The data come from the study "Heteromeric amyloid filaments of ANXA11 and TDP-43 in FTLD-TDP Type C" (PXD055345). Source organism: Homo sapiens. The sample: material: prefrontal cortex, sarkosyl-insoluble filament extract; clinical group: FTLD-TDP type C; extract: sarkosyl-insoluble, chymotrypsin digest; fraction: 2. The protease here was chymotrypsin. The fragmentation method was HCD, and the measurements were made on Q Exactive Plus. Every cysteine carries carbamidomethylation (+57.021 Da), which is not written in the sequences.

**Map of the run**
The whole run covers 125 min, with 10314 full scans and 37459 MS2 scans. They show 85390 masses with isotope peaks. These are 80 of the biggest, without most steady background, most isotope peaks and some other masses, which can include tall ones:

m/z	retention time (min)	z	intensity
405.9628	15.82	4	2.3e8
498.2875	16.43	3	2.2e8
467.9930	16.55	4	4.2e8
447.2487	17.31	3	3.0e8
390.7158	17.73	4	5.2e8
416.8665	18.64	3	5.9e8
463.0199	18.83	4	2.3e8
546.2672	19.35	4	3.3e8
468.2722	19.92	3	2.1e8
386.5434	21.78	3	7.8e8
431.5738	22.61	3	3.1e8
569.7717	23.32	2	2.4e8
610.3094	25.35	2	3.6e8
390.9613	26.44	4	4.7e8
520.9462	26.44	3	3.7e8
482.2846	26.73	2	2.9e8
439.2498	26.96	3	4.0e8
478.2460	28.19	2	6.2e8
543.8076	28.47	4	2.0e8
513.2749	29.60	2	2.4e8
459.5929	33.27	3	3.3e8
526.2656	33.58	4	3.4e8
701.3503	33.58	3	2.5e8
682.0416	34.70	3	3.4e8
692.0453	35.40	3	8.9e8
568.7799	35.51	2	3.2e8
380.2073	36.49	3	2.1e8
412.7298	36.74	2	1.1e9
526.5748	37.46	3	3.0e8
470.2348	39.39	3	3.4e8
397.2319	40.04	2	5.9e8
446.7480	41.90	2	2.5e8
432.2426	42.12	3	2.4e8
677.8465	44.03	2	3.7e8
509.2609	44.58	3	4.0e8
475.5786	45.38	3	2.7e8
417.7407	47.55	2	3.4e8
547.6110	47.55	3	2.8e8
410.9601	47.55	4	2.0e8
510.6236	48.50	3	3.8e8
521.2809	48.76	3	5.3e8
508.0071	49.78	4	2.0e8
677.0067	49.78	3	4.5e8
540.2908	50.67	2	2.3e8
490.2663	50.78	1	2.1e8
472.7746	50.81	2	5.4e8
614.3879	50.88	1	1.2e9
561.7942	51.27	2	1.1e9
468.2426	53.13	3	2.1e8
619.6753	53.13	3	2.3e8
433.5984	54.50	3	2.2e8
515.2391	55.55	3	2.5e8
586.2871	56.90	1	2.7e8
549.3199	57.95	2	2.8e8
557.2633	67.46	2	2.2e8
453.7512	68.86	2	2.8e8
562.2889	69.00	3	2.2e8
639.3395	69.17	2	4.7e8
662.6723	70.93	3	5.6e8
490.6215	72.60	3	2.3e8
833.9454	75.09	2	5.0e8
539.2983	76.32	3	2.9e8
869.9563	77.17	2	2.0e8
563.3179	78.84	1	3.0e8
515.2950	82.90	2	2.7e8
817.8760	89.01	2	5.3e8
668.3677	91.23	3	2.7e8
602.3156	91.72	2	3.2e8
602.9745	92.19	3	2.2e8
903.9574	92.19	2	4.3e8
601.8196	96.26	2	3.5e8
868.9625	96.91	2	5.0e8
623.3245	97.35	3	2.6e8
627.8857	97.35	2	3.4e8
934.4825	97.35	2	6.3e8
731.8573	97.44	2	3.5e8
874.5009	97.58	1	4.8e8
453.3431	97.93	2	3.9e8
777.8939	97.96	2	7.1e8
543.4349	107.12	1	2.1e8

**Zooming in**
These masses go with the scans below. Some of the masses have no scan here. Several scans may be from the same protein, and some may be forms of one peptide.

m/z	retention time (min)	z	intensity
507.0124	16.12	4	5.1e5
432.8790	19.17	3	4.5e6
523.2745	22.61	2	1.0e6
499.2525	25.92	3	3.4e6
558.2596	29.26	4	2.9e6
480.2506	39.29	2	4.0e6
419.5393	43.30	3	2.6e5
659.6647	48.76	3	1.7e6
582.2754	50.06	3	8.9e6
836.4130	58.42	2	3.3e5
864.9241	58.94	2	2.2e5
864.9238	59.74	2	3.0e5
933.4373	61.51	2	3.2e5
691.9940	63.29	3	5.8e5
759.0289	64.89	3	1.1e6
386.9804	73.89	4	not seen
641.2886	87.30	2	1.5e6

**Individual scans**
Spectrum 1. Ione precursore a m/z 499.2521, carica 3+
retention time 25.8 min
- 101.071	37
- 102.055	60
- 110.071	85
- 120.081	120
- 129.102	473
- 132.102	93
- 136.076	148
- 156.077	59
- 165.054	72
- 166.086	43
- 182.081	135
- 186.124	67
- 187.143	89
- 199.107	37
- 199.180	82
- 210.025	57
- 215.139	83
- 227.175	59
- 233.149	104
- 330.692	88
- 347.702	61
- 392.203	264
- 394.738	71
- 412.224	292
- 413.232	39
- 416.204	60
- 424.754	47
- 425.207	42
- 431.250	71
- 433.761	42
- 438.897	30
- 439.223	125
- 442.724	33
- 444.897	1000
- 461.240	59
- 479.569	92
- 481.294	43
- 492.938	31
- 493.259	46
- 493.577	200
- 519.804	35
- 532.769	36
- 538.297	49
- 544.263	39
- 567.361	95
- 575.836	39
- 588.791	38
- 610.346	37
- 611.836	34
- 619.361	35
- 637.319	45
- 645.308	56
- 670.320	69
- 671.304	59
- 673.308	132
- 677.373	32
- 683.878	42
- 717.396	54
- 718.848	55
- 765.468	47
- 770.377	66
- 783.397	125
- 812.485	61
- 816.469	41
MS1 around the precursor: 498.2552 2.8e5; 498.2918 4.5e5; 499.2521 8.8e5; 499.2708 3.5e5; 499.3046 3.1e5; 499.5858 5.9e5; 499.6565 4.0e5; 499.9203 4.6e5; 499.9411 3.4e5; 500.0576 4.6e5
Marked peaks: 182.081 -> y1 +Y, 425.207 -> y3 +SR, 538.297 -> y4 +L, 347.702 -> y5^2 +R, 412.224 -> y6^2 +E, 670.320 -> y11^2, 416.204 -> b4, 544.263 -> b5 +Q, 673.308 -> b6 +E, 677.373 -> y5-17, 645.308 -> a6, 493.577 -> p-17^3, 101.071 -> immonium Q, 102.055 -> immonium E, 136.076 -> immonium Y
Candidates: {"RGMAQEERLSRY": "99%"}
Source protein: ATP-dependent RNA helicase DDX39A (DDX39A, O00148)

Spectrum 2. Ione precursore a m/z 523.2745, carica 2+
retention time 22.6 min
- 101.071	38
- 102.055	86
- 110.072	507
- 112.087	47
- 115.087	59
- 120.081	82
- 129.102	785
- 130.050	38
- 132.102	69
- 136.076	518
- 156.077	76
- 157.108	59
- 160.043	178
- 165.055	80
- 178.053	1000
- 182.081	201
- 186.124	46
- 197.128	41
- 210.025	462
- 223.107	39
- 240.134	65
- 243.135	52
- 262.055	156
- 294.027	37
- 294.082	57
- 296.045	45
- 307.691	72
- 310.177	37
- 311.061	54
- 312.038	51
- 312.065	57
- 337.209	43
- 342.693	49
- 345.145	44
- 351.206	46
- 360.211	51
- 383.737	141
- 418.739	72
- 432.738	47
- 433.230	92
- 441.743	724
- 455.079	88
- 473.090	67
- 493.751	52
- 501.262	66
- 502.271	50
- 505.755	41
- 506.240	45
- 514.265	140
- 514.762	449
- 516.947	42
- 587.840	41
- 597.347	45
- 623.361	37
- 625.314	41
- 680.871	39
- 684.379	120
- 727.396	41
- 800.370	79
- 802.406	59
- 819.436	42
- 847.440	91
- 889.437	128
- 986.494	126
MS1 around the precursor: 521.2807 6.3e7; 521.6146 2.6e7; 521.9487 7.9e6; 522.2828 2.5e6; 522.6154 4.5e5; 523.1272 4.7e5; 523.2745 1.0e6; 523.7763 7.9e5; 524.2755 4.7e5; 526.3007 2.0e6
Marked peaks: 182.081 -> y1 +Y, 345.145 -> y2 +Y, 802.406 -> y6, 889.437 -> y7 +S, 307.691 -> b5^2, 351.206 -> b6^2 +S, 432.738 -> b7^2 +Y, 597.347 -> b5-17, 684.379 -> b6-17, 342.693 -> b6-17^2, 847.440 -> b7-17, 514.265 -> p-18^2, 514.762 -> p-17^2, 112.087 -> immonium R-17, 136.076 -> immonium Y
Candidates: {"RSITRSYY": "90%"}
Source protein: Ras-related protein Rab-2A (RAB2A, P61019) (or a close relative)

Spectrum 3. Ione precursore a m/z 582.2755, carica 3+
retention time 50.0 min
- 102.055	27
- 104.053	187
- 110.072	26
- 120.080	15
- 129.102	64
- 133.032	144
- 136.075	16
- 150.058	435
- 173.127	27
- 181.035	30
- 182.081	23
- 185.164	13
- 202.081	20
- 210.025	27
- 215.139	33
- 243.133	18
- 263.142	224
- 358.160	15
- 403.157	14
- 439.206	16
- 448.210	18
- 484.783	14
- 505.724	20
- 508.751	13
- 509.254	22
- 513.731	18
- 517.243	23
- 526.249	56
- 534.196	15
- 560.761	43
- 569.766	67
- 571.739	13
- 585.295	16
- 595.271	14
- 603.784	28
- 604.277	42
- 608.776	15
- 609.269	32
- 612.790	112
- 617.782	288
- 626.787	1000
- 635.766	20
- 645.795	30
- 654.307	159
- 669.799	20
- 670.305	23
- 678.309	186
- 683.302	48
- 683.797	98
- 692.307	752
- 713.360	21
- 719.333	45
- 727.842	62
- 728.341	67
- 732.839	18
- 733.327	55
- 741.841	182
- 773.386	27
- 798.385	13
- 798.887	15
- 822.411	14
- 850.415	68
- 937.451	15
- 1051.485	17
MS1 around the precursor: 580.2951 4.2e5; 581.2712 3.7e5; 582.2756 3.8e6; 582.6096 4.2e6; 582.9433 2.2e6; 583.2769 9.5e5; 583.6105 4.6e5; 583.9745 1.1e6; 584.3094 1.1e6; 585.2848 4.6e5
Marked peaks: 150.058 -> y1 +M, 263.142 -> y2 +I, 243.133 -> b2 +LE, 358.160 -> b3 +D, 585.295 -> b5 +AR, 713.360 -> b6 +Q, 850.415 -> b7 +H, 937.451 -> b8 +S, 1051.485 -> b9 +N, 526.249 -> b9^2, 569.766 -> b10^2 +S, 626.787 -> b11^2 +N, 692.307 -> b12^2 +M, 741.841 -> b13^2 +V, 798.385 -> b14^2 +I, 517.243 -> b9-18^2, 560.761 -> b10-18^2, 617.782 -> b11-18^2, 683.302 -> b12-18^2, 683.797 -> b12-17^2, 732.839 -> b13-18^2, 733.327 -> b13-17^2, 215.139 -> a2, 202.081 -> internal SN, 403.157 -> internal SNSN, 509.254 -> internal RQHS, 102.055 -> immonium E, 104.053 -> immonium M, 110.072 -> immonium H, 798.887 -> b14^2+i
Candidates: {"LEDARQHSNSNMVIM": "99%"}
Source protein: Ras-related protein Rab-2A (RAB2A, P61019)

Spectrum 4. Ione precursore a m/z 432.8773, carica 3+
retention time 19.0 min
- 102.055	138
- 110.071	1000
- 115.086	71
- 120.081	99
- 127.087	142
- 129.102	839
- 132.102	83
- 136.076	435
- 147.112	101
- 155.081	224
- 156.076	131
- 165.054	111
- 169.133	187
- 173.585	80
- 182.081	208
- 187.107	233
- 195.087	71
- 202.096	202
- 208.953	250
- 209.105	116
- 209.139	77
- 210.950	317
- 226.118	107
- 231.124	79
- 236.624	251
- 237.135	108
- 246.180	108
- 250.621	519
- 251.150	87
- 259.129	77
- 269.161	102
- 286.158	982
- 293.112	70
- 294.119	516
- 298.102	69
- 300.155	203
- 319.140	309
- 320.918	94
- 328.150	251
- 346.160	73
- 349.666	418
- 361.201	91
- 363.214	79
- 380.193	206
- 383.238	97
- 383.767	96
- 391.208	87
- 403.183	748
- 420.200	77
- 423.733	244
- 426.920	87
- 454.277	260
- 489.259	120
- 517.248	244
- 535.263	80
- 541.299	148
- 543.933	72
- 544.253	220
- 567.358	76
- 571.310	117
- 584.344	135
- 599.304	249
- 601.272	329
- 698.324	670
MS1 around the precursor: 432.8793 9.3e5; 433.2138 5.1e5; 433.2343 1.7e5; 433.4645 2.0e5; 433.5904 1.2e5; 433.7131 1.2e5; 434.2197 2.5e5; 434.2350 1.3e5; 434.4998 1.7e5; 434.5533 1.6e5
Marked peaks: 182.081 -> y1 +Y, 319.140 -> y2 +H, 544.253 -> y4 +PQ, 601.272 -> y5 +G, 698.324 -> y6 +P, 349.666 -> y6^2, 209.105 -> b2 +HA, 346.160 -> b3 +H, 173.585 -> b3^2, 403.183 -> b4 +G, 202.096 -> b4^2, 250.621 -> b5^2 +P, 599.304 -> b6 +V, 300.155 -> b6^2, 328.150 -> b3-18, 571.310 -> a6, 127.087 -> internal GP-28, 155.081 -> internal GP, 195.087 -> internal HG, 226.118 -> internal PQ, 380.193 -> internal PGPQ, 391.208 -> internal HGPV, 420.200 -> internal GPQH, 517.248 -> internal PGPQH, 110.071 -> immonium H, 136.076 -> immonium Y
Candidates: {"HAHGPVPGPQHY": "99%"}
Source protein: IQ motif and SEC7 domain-containing protein 2 (IQSEC2, Q5JU85)

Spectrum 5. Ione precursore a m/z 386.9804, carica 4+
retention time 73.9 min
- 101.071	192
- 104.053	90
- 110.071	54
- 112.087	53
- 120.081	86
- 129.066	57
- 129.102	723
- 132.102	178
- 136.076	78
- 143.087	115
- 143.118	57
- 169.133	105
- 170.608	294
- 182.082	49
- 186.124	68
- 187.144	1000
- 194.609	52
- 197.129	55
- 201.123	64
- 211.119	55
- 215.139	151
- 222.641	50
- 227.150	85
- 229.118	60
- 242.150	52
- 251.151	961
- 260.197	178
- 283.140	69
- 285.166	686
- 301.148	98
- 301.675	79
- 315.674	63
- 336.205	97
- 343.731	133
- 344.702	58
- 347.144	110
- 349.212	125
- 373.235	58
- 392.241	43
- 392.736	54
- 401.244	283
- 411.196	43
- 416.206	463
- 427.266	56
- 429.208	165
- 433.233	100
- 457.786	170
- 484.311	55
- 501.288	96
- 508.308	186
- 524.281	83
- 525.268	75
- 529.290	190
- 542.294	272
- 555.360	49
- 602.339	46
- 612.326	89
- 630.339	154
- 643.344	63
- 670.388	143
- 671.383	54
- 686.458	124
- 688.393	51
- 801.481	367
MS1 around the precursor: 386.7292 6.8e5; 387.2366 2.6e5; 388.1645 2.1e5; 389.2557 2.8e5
Marked peaks: 132.102 -> y1 +L, 260.197 -> y2 +K, 187.144 -> y3^2 +I, 686.458 -> y6 +GKQ, 343.731 -> y6^2, 801.481 -> y7 +D, 401.244 -> y7^2, 457.786 -> y8^2 +I, 508.308 -> y9^2 +T, 129.066 -> b2 +GA, 285.166 -> b3 +R, 143.087 -> b3^2, 416.206 -> b4 +M, 529.290 -> b5 +I, 630.339 -> b6 +T, 315.674 -> b6^2, 484.311 -> y4-17, 392.241 -> y7-18^2, 612.326 -> b6-18, 101.071 -> a2, 602.339 -> a6, 186.124 -> internal GK, 197.129 -> internal IT-18, 201.123 -> internal ID-28, 215.139 -> internal IT, 229.118 -> internal ID, 242.150 -> internal QI, 301.148 -> internal DGK, 427.266 -> internal GKQI, 429.208 -> internal DGKQ, 104.053 -> immonium M, 112.087 -> immonium R-17
Candidates: {"GARMITIDGKQIKL as its M+1 isotope": "99%"}
Source protein: Ras-related protein Rab-2A (RAB2A, P61019)

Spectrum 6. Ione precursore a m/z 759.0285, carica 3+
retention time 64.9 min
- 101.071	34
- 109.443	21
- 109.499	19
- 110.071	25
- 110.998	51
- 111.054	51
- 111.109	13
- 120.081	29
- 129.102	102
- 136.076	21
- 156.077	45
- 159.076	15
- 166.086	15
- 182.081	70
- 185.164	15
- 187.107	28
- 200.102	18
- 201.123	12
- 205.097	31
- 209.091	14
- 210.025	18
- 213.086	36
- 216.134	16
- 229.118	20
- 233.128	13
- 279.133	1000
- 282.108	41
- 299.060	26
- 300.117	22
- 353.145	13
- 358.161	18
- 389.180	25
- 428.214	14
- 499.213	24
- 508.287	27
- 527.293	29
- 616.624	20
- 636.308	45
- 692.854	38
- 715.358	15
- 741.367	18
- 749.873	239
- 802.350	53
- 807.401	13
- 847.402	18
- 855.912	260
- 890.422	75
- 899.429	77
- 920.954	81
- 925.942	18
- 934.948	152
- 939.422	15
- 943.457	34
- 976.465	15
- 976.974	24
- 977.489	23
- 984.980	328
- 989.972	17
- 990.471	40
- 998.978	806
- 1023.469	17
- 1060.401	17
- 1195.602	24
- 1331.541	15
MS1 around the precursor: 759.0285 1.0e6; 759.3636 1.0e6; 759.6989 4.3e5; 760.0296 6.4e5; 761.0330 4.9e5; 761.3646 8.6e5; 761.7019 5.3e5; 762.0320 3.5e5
Marked peaks: 182.081 -> y1 +Y, 279.133 -> y2 +P, 527.293 -> b5, 802.350 -> b7 +CD, 636.308 -> b11^2, 692.854 -> b12^2 +I, 749.873 -> b13^2 +N, 855.912 -> b15^2 +PD, 899.429 -> b16^2 +S, 934.948 -> b17^2 +A, 998.978 -> b18^2 +Q, 389.180 -> y3-18, 741.367 -> b13-17^2, 847.402 -> b15-17^2, 890.422 -> b16-18^2, 925.942 -> b17-18^2, 989.972 -> b18-18^2, 990.471 -> b18-17^2, 159.076 -> internal SA, 200.102 -> internal AQ, 213.086 -> internal PD, 282.108 -> internal PDS-18, 300.117 -> internal PDS, 499.213 -> internal PDSAQ, 101.071 -> immonium Q, 136.076 -> immonium Y
Candidates: {"AAIRDCDRAIEINPDSAQPY": "99%"}
Source protein: Putative protein FAM10A4 (ST13P4, Q8IZP2) (or a close relative)

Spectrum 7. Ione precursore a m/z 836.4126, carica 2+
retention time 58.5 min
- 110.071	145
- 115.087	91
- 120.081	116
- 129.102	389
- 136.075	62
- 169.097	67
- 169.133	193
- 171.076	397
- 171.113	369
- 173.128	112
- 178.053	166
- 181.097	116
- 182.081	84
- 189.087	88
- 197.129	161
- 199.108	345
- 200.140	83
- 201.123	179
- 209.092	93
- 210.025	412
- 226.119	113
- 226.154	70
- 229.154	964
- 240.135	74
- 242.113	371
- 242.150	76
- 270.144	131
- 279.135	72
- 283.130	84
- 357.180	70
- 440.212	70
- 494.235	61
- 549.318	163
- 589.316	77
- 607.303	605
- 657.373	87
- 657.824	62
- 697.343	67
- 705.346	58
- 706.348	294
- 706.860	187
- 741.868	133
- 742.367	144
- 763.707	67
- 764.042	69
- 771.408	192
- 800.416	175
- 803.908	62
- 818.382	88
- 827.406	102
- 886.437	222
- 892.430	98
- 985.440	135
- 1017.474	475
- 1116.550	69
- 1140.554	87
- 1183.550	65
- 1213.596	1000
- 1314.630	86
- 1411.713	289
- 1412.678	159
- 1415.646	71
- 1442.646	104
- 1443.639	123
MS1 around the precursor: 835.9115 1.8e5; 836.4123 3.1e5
Marked peaks: 229.154 -> y2 +PL, 657.373 -> y6, 771.408 -> y7 +N, 886.437 -> y8 +D, 1017.474 -> y9 +M, 1116.550 -> y10 +V, 1213.596 -> y11 +P, 607.303 -> y11^2, 1314.630 -> y12 +T, 657.824 -> y12^2, 1411.713 -> y13 +P, 706.348 -> y13^2, 741.868 -> y14^2 +A, 189.087 -> b2 +ST, 357.180 -> b4 +AP, 1442.646 -> b14, 697.343 -> y13-18^2, 171.076 -> b2-18, 242.113 -> b3-18, 440.212 -> b5-18, 827.406 -> p-17^2, 169.097 -> internal AP, 169.133 -> internal PV-28, 171.113 -> internal PT-28, 181.097 -> internal PT-18, 197.129 -> internal PV, 199.108 -> internal PT, 270.144 -> internal TAP, 742.367 -> y14^2+i, 1443.639 -> b14+i
Candidates: {"STAPTPVMDNSRNAPL as its M+1 isotope": "99%"}
Source protein: [Pyruvate dehydrogenase (acetyl-transferring)] kinase isozyme 4, mitochondrial (PDK4, Q16654)

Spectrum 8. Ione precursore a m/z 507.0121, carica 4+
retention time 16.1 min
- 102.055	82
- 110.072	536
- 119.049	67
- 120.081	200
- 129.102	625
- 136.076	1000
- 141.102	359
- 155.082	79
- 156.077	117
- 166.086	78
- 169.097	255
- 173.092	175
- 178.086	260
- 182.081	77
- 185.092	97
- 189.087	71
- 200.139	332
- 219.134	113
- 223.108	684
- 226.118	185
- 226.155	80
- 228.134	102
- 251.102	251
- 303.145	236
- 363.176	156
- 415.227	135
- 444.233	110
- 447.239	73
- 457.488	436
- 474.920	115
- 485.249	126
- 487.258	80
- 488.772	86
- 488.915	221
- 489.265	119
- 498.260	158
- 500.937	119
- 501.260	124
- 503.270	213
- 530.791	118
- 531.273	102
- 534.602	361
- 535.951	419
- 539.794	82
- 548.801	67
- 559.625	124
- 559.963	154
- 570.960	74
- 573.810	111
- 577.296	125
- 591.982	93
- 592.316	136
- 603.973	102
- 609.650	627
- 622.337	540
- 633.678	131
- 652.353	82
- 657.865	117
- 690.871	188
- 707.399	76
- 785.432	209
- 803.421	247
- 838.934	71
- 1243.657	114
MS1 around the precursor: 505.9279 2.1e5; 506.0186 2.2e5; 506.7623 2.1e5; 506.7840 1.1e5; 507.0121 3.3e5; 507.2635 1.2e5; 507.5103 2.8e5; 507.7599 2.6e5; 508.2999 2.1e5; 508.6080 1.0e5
Marked peaks: 166.086 -> y1 +F, 303.145 -> y2 +H, 573.810 -> y10^2, 1243.657 -> y11 +P, 622.337 -> y11^2, 415.227 -> y11^3, 690.871 -> y12^2 +H, 803.421 -> y14^2 +PQ, 535.951 -> y14^3, 838.934 -> y15^2 +A, 559.625 -> y15^3, 591.982 -> y16^3 +P, 251.102 -> b2 +YS, 223.108 -> a2, 363.176 -> internal PQH, 110.072 -> immonium H, 120.081 -> immonium F, 136.076 -> immonium Y, 559.963 -> y15^3+i, 592.316 -> y16^3+i
Candidates: {"YSPAPQHPPAHKQGPKHF as its M+1 isotope": "90%"}
Source protein: IQ motif and SEC7 domain-containing protein 2 (IQSEC2, Q5JU85)

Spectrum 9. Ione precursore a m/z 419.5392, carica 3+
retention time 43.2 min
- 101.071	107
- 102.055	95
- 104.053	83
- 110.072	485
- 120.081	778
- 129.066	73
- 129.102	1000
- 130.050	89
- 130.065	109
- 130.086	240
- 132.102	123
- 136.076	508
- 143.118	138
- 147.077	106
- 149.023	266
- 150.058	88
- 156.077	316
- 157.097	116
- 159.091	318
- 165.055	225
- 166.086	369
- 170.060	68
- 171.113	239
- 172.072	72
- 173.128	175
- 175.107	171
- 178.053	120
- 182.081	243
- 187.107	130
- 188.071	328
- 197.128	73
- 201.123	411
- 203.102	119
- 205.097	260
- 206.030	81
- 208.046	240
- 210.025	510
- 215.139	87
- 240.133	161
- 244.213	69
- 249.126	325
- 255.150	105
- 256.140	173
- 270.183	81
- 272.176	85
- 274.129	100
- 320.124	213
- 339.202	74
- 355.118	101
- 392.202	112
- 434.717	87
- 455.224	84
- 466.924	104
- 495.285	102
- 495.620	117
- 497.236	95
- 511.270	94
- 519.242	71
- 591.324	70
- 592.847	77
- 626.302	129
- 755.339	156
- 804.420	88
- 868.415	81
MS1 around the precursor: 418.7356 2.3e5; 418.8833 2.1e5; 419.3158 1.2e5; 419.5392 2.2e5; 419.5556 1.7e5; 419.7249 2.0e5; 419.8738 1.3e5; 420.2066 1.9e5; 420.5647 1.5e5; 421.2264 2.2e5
Marked peaks: 156.077 -> y1 +H, 511.270 -> y4 +ARQ, 256.140 -> y4^2, 626.302 -> y5 +D, 755.339 -> y6 +E, 868.415 -> y7 +L, 434.717 -> y7^2, 203.102 -> b2 +TT, 519.242 -> y8-17^2, 175.107 -> a2, 101.071 -> immonium Q, 102.055 -> immonium E, 110.072 -> immonium H, 159.091 -> immonium W
Candidates: {"TTWLEDARQH": "95%"}
Source protein: Ras-related protein Rab-2A (RAB2A, P61019)

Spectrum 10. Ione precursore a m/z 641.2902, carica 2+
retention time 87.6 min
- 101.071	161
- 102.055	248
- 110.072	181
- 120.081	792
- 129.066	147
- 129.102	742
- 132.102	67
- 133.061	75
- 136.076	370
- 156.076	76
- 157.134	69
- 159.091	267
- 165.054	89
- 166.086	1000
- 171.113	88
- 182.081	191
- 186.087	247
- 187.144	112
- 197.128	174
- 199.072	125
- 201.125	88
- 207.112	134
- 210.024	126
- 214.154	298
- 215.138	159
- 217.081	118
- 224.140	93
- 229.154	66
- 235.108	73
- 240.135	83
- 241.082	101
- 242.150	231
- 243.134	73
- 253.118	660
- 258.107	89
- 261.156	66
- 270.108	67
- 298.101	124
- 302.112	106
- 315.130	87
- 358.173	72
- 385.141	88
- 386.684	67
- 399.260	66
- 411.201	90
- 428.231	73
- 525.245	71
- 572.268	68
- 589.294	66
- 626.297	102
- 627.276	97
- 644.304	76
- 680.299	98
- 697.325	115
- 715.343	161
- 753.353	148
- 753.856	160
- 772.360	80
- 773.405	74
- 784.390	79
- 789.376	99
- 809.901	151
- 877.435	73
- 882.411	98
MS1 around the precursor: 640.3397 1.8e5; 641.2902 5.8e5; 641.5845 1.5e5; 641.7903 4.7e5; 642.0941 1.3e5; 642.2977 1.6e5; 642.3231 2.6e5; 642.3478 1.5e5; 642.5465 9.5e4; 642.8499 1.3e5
Marked peaks: 166.086 -> y1 +F, 253.118 -> y2 +S, 242.150 -> b2 +QI, 428.231 -> b3 +W, 644.304 -> b5 +DT, 715.343 -> b6 +A, 772.360 -> b7 +G, 235.108 -> y2-18, 224.140 -> b2-18, 411.201 -> b3-17, 525.245 -> b4-18, 626.297 -> b5-18, 627.276 -> b5-17, 697.325 -> b6-18, 882.411 -> b8-18, 101.071 -> a1, 214.154 -> a2, 129.066 -> internal AG, 186.087 -> internal GQ, 199.072 -> internal DT-18, 217.081 -> internal DT, 258.107 -> internal QE, 302.112 -> internal WD, 315.130 -> internal GQE, 358.173 -> internal TAGQ, 102.055 -> immonium E, 120.081 -> immonium F, 159.091 -> immonium W
Candidates: {"QIWDTAGQESF": "99%"}
Source protein: Ras-related protein Rab-2A (RAB2A, P61019) (or a close relative)

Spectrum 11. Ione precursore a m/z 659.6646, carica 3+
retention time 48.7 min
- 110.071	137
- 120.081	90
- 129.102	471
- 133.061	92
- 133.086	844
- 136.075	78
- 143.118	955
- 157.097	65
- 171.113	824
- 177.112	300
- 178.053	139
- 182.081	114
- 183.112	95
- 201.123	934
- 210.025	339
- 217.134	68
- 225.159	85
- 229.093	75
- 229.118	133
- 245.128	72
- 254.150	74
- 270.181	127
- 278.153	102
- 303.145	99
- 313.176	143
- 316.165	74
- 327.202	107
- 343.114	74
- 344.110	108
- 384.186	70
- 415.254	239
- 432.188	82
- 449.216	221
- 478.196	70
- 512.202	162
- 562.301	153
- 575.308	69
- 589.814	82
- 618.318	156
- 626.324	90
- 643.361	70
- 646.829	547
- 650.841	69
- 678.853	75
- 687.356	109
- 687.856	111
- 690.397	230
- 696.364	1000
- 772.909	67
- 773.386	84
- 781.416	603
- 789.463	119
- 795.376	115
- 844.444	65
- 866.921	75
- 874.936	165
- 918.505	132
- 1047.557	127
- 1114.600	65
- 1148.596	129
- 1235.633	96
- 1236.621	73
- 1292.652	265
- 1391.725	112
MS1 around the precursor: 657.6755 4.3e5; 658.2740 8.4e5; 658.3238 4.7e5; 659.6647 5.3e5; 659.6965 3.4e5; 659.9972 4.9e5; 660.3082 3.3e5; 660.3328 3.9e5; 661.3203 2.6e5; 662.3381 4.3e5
Marked peaks: -
Candidates: unidentified

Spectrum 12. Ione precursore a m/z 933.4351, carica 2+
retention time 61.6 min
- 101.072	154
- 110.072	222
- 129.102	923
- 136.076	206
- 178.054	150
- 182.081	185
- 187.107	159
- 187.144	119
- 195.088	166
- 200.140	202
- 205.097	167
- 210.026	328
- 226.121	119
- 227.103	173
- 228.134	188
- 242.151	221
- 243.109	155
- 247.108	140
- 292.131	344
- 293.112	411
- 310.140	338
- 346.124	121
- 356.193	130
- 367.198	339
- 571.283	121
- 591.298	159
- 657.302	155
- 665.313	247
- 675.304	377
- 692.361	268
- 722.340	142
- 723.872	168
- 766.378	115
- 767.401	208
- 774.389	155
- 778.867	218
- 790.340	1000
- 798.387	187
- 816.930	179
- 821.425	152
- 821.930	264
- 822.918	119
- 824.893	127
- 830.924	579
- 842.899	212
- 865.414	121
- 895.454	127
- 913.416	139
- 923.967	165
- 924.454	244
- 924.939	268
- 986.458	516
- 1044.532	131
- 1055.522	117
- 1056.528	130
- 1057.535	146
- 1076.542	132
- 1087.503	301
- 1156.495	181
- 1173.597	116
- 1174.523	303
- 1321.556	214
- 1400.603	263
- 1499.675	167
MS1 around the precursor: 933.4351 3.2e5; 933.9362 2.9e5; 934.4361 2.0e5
Marked peaks: 182.081 -> y1 +Y, 310.140 -> y2 +Q, 665.313 -> y5 +QNL, 1076.542 -> y9, 675.304 -> b6, 790.340 -> b7 +D, 986.458 -> b9 +PV, 1087.503 -> b10 +T, 722.340 -> b13^2 +NQN, 778.867 -> b14^2 +L, 842.899 -> b15^2 +Q, 292.131 -> y2-18, 293.112 -> y2-17, 1174.523 -> y10-17, 226.121 -> b2-18, 227.103 -> b2-17, 657.302 -> b6-18, 924.939 -> p-17^2, 356.193 -> internal QNL, 101.072 -> immonium Q, 136.076 -> immonium Y
Candidates: {"KDACTVDPVTNQNLQY": "99%"}
Source protein: [Pyruvate dehydrogenase (acetyl-transferring)] kinase isozyme 4, mitochondrial (PDK4, Q16654)

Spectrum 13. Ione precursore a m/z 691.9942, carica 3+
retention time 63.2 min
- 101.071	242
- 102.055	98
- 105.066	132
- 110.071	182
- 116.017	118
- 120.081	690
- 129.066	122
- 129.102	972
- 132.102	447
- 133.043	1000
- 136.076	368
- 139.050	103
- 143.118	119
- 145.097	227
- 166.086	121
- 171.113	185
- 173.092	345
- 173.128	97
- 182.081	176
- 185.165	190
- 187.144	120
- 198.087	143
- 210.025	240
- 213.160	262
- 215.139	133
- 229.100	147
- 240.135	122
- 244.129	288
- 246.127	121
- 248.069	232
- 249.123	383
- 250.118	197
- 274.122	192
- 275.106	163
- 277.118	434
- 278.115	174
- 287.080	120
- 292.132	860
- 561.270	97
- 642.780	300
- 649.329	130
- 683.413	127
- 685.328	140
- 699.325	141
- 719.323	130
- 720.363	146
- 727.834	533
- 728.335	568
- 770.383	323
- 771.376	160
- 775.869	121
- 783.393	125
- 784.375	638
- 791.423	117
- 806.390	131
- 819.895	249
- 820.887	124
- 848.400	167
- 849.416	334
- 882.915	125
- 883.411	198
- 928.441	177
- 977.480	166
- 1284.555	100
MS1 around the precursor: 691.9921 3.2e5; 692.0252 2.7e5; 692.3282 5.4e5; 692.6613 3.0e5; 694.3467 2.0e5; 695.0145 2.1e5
Marked peaks: 132.102 -> y1 +L, 292.132 -> y2 +C, 277.118 -> b2 +FE, 719.323 -> b6, 1284.555 -> b11, 642.780 -> b11^2, 699.325 -> b12^2 +L, 727.834 -> b13^2 +G, 784.375 -> b14^2 +L, 819.895 -> b15^2 +A, 848.400 -> b16^2 +G, 274.122 -> y2-18, 775.869 -> b14-17^2, 882.915 -> b17-18^2, 883.411 -> b17-17^2, 249.123 -> a2, 101.071 -> immonium Q, 102.055 -> immonium E, 110.071 -> immonium H, 120.081 -> immonium F, 133.043 -> immonium C(cam), 728.335 -> b13^2+i
Candidates: {"FEGQEKAHNQDLGLAGSCL": "99%"}
Source protein: Collagen alpha-2(IV) chain (COL4A2, P08572)

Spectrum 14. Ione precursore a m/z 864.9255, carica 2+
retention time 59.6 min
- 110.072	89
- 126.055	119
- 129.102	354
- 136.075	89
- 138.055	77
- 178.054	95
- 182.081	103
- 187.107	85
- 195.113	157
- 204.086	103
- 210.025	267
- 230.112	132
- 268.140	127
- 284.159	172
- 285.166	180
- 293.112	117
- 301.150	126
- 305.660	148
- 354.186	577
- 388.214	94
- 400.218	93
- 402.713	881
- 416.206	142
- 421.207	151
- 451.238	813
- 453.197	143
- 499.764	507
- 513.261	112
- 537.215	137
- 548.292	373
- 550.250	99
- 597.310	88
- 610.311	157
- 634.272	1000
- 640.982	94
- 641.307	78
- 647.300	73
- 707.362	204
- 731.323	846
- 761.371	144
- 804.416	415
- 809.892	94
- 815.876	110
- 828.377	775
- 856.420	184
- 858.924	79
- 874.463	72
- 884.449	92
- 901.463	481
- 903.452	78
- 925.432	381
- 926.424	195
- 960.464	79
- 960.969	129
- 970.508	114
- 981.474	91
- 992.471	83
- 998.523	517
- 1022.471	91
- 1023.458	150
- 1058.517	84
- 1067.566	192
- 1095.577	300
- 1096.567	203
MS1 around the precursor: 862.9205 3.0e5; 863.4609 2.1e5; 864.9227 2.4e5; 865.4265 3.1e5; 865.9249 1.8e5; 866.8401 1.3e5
Marked peaks: 182.081 -> y1 +Y, 537.215 -> y4 +PEE, 634.272 -> y5 +P, 731.323 -> y6 +P, 828.377 -> y7 +P, 925.432 -> y8 +P, 1022.471 -> y9 +P, 285.166 -> b2 +QR, 416.206 -> b3 +M, 513.261 -> b4 +P, 610.311 -> b5 +P, 707.362 -> b6 +P, 804.416 -> b7 +P, 402.713 -> b7^2, 901.463 -> b8 +P, 451.238 -> b8^2, 998.523 -> b9 +P, 499.764 -> b9^2, 1095.577 -> b10 +P, 548.292 -> b10^2, 293.112 -> y2-18, 268.140 -> b2-17, 884.449 -> b8-17, 388.214 -> a3, 856.420 -> p-17^2, 195.113 -> internal PP, 421.207 -> internal PPPE, 453.197 -> internal PPEE, 550.250 -> internal PPPEE, 647.300 -> internal PPPPEE, 136.075 -> immonium Y
Candidates: {"QRMPPPPPPPPPEEY": "99%"}
Source protein: IQ motif and SEC7 domain-containing protein 2 (IQSEC2, Q5JU85)

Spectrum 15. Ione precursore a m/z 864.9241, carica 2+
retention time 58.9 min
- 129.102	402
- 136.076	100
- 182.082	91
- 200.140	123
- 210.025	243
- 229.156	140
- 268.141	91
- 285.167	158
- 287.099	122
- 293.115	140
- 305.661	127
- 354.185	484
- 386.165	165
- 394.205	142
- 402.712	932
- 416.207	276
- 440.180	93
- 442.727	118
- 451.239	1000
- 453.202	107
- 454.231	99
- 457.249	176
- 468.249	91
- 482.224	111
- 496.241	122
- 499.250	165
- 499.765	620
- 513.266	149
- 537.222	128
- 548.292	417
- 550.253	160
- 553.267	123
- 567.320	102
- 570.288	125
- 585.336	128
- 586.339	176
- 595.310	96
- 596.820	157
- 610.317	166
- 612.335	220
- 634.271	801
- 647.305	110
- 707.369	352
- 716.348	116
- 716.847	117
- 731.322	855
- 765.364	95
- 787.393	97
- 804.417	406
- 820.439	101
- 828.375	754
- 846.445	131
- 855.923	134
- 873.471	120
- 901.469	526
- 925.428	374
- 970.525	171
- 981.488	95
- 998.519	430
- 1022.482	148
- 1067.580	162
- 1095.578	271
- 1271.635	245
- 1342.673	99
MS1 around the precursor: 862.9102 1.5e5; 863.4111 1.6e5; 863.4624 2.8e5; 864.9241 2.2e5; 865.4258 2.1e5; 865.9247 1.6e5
The same precursor as scan 14. Shared peaks include that scan's b10^2, y1, y4, y5, y6, y7, y8 and y9.
Marked peaks: 182.082 -> y1 +Y, 537.222 -> y4 +PEE, 634.271 -> y5 +P, 731.322 -> y6 +P, 828.375 -> y7 +P, 925.428 -> y8 +P, 1022.482 -> y9 +P, 285.167 -> b2 +QR, 416.207 -> b3 +M, 610.317 -> b5 +PP, 707.369 -> b6 +P, 804.417 -> b7 +P, 402.712 -> b7^2, 901.469 -> b8 +P, 451.239 -> b8^2, 998.519 -> b9 +P, 499.765 -> b9^2, 1095.578 -> b10 +P, 548.292 -> b10^2, 596.820 -> b11^2 +P, 293.115 -> y2-18, 268.141 -> b2-17, 787.393 -> b7-17, 442.727 -> b8-17^2, 981.488 -> b9-17, 873.471 -> a8, 970.525 -> a9, 1067.580 -> a10, 855.923 -> p-18^2, 550.253 -> internal PPPEE, 647.305 -> internal PPPPEE, 136.076 -> immonium Y
Candidates: {"QRMPPPPPPPPPEEY": "99%"}
Source protein: IQ motif and SEC7 domain-containing protein 2 (IQSEC2, Q5JU85)

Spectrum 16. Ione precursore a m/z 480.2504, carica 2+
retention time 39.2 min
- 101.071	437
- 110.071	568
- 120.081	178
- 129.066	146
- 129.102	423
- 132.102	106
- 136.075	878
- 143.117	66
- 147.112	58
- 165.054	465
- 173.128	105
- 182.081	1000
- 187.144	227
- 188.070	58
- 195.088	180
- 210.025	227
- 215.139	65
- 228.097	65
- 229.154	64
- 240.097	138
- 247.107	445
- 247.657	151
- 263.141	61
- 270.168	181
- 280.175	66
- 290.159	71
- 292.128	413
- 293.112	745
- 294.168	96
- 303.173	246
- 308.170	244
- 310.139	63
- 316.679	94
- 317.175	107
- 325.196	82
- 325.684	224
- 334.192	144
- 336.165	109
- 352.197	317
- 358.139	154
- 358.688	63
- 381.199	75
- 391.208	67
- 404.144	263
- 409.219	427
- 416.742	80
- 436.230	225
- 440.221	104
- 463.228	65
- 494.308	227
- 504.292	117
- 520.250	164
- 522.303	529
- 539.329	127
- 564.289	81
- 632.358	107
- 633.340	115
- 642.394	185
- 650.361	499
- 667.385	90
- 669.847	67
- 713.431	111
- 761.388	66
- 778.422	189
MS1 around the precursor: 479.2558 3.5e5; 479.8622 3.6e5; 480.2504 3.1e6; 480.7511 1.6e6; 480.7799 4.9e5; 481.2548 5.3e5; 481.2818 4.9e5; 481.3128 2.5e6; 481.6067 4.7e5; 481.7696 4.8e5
Marked peaks: 182.081 -> y1 +Y, 310.139 -> y2 +Q, 215.139 -> b2 +TL, 352.197 -> b3 +H, 409.219 -> b4 +G, 522.303 -> b5 +L, 650.361 -> b6 +Q, 325.684 -> b6^2, 778.422 -> b7 +Q, 292.128 -> y2-18, 293.112 -> y2-17, 391.208 -> b4-18, 504.292 -> b5-18, 633.340 -> b6-17, 316.679 -> b6-18^2, 761.388 -> b7-17, 381.199 -> b7-17^2, 187.144 -> a2, 494.308 -> a5, 195.088 -> internal HG, 308.170 -> internal LHG, 436.230 -> internal HGLQ, 101.071 -> immonium Q, 110.071 -> immonium H, 136.075 -> immonium Y
Candidates: {"TLHGLQQY": "99%"}
Source protein: ATP-dependent RNA helicase DDX39A (DDX39A, O00148) (or a close relative)

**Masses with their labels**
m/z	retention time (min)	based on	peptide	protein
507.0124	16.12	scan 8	YSPAPQHPPAHKQGPKHF as its M+1 isotope	IQSEC2
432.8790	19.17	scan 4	HAHGPVPGPQHY	IQSEC2
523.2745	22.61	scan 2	RSITRSYY	RAB2A (or a close relative)
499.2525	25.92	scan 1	RGMAQEERLSRY	DDX39A
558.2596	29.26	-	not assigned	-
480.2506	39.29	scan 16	TLHGLQQY	DDX39A (or a close relative)
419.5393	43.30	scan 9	TTWLEDARQH	RAB2A
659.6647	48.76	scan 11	not assigned	-
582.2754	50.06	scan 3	LEDARQHSNSNMVIM	RAB2A
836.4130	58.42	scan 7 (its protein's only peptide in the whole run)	STAPTPVMDNSRNAPL as its M+1 isotope	PDK4 (rests on one peptide)
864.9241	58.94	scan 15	QRMPPPPPPPPPEEY	IQSEC2
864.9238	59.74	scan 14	QRMPPPPPPPPPEEY	IQSEC2
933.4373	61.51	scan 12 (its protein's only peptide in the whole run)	KDACTVDPVTNQNLQY	PDK4 (rests on one peptide)
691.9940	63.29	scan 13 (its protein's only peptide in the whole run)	FEGQEKAHNQDLGLAGSCL	COL4A2 (rests on one peptide)
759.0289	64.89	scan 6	AAIRDCDRAIEINPDSAQPY	ST13P4 (or a close relative)
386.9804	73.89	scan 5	GARMITIDGKQIKL as its M+1 isotope	RAB2A
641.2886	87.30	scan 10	QIWDTAGQESF	RAB2A (or a close relative)

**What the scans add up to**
- Scans 1 and 16: 2 peptides of ATP-dependent RNA helicase DDX39A (DDX39A, O00148). These scans cover residues 257-264 and 318-329 of its 427 residues. 1 of the peptides could also come from a close relative.
- Scans 2, 3, 5, 9 and 10: 5 peptides of Ras-related protein Rab-2A (RAB2A, P61019). These scans cover residues 44-76 and 98-115 of its 212 residues. 2 of the peptides could also come from a close relative.
- Scans 4, 8, 14 and 15: 3 peptides of IQ motif and SEC7 domain-containing protein 2 (IQSEC2, Q5JU85). These scans cover residues 1178-1192, 1323-1334 and 1371-1388 of its 1488 residues.
- Scans 7 and 12: 2 peptides of [Pyruvate dehydrogenase (acetyl-transferring)] kinase isozyme 4, mitochondrial (PDK4, Q16654). These scans cover residues 142-157 and 312-327 of its 411 residues.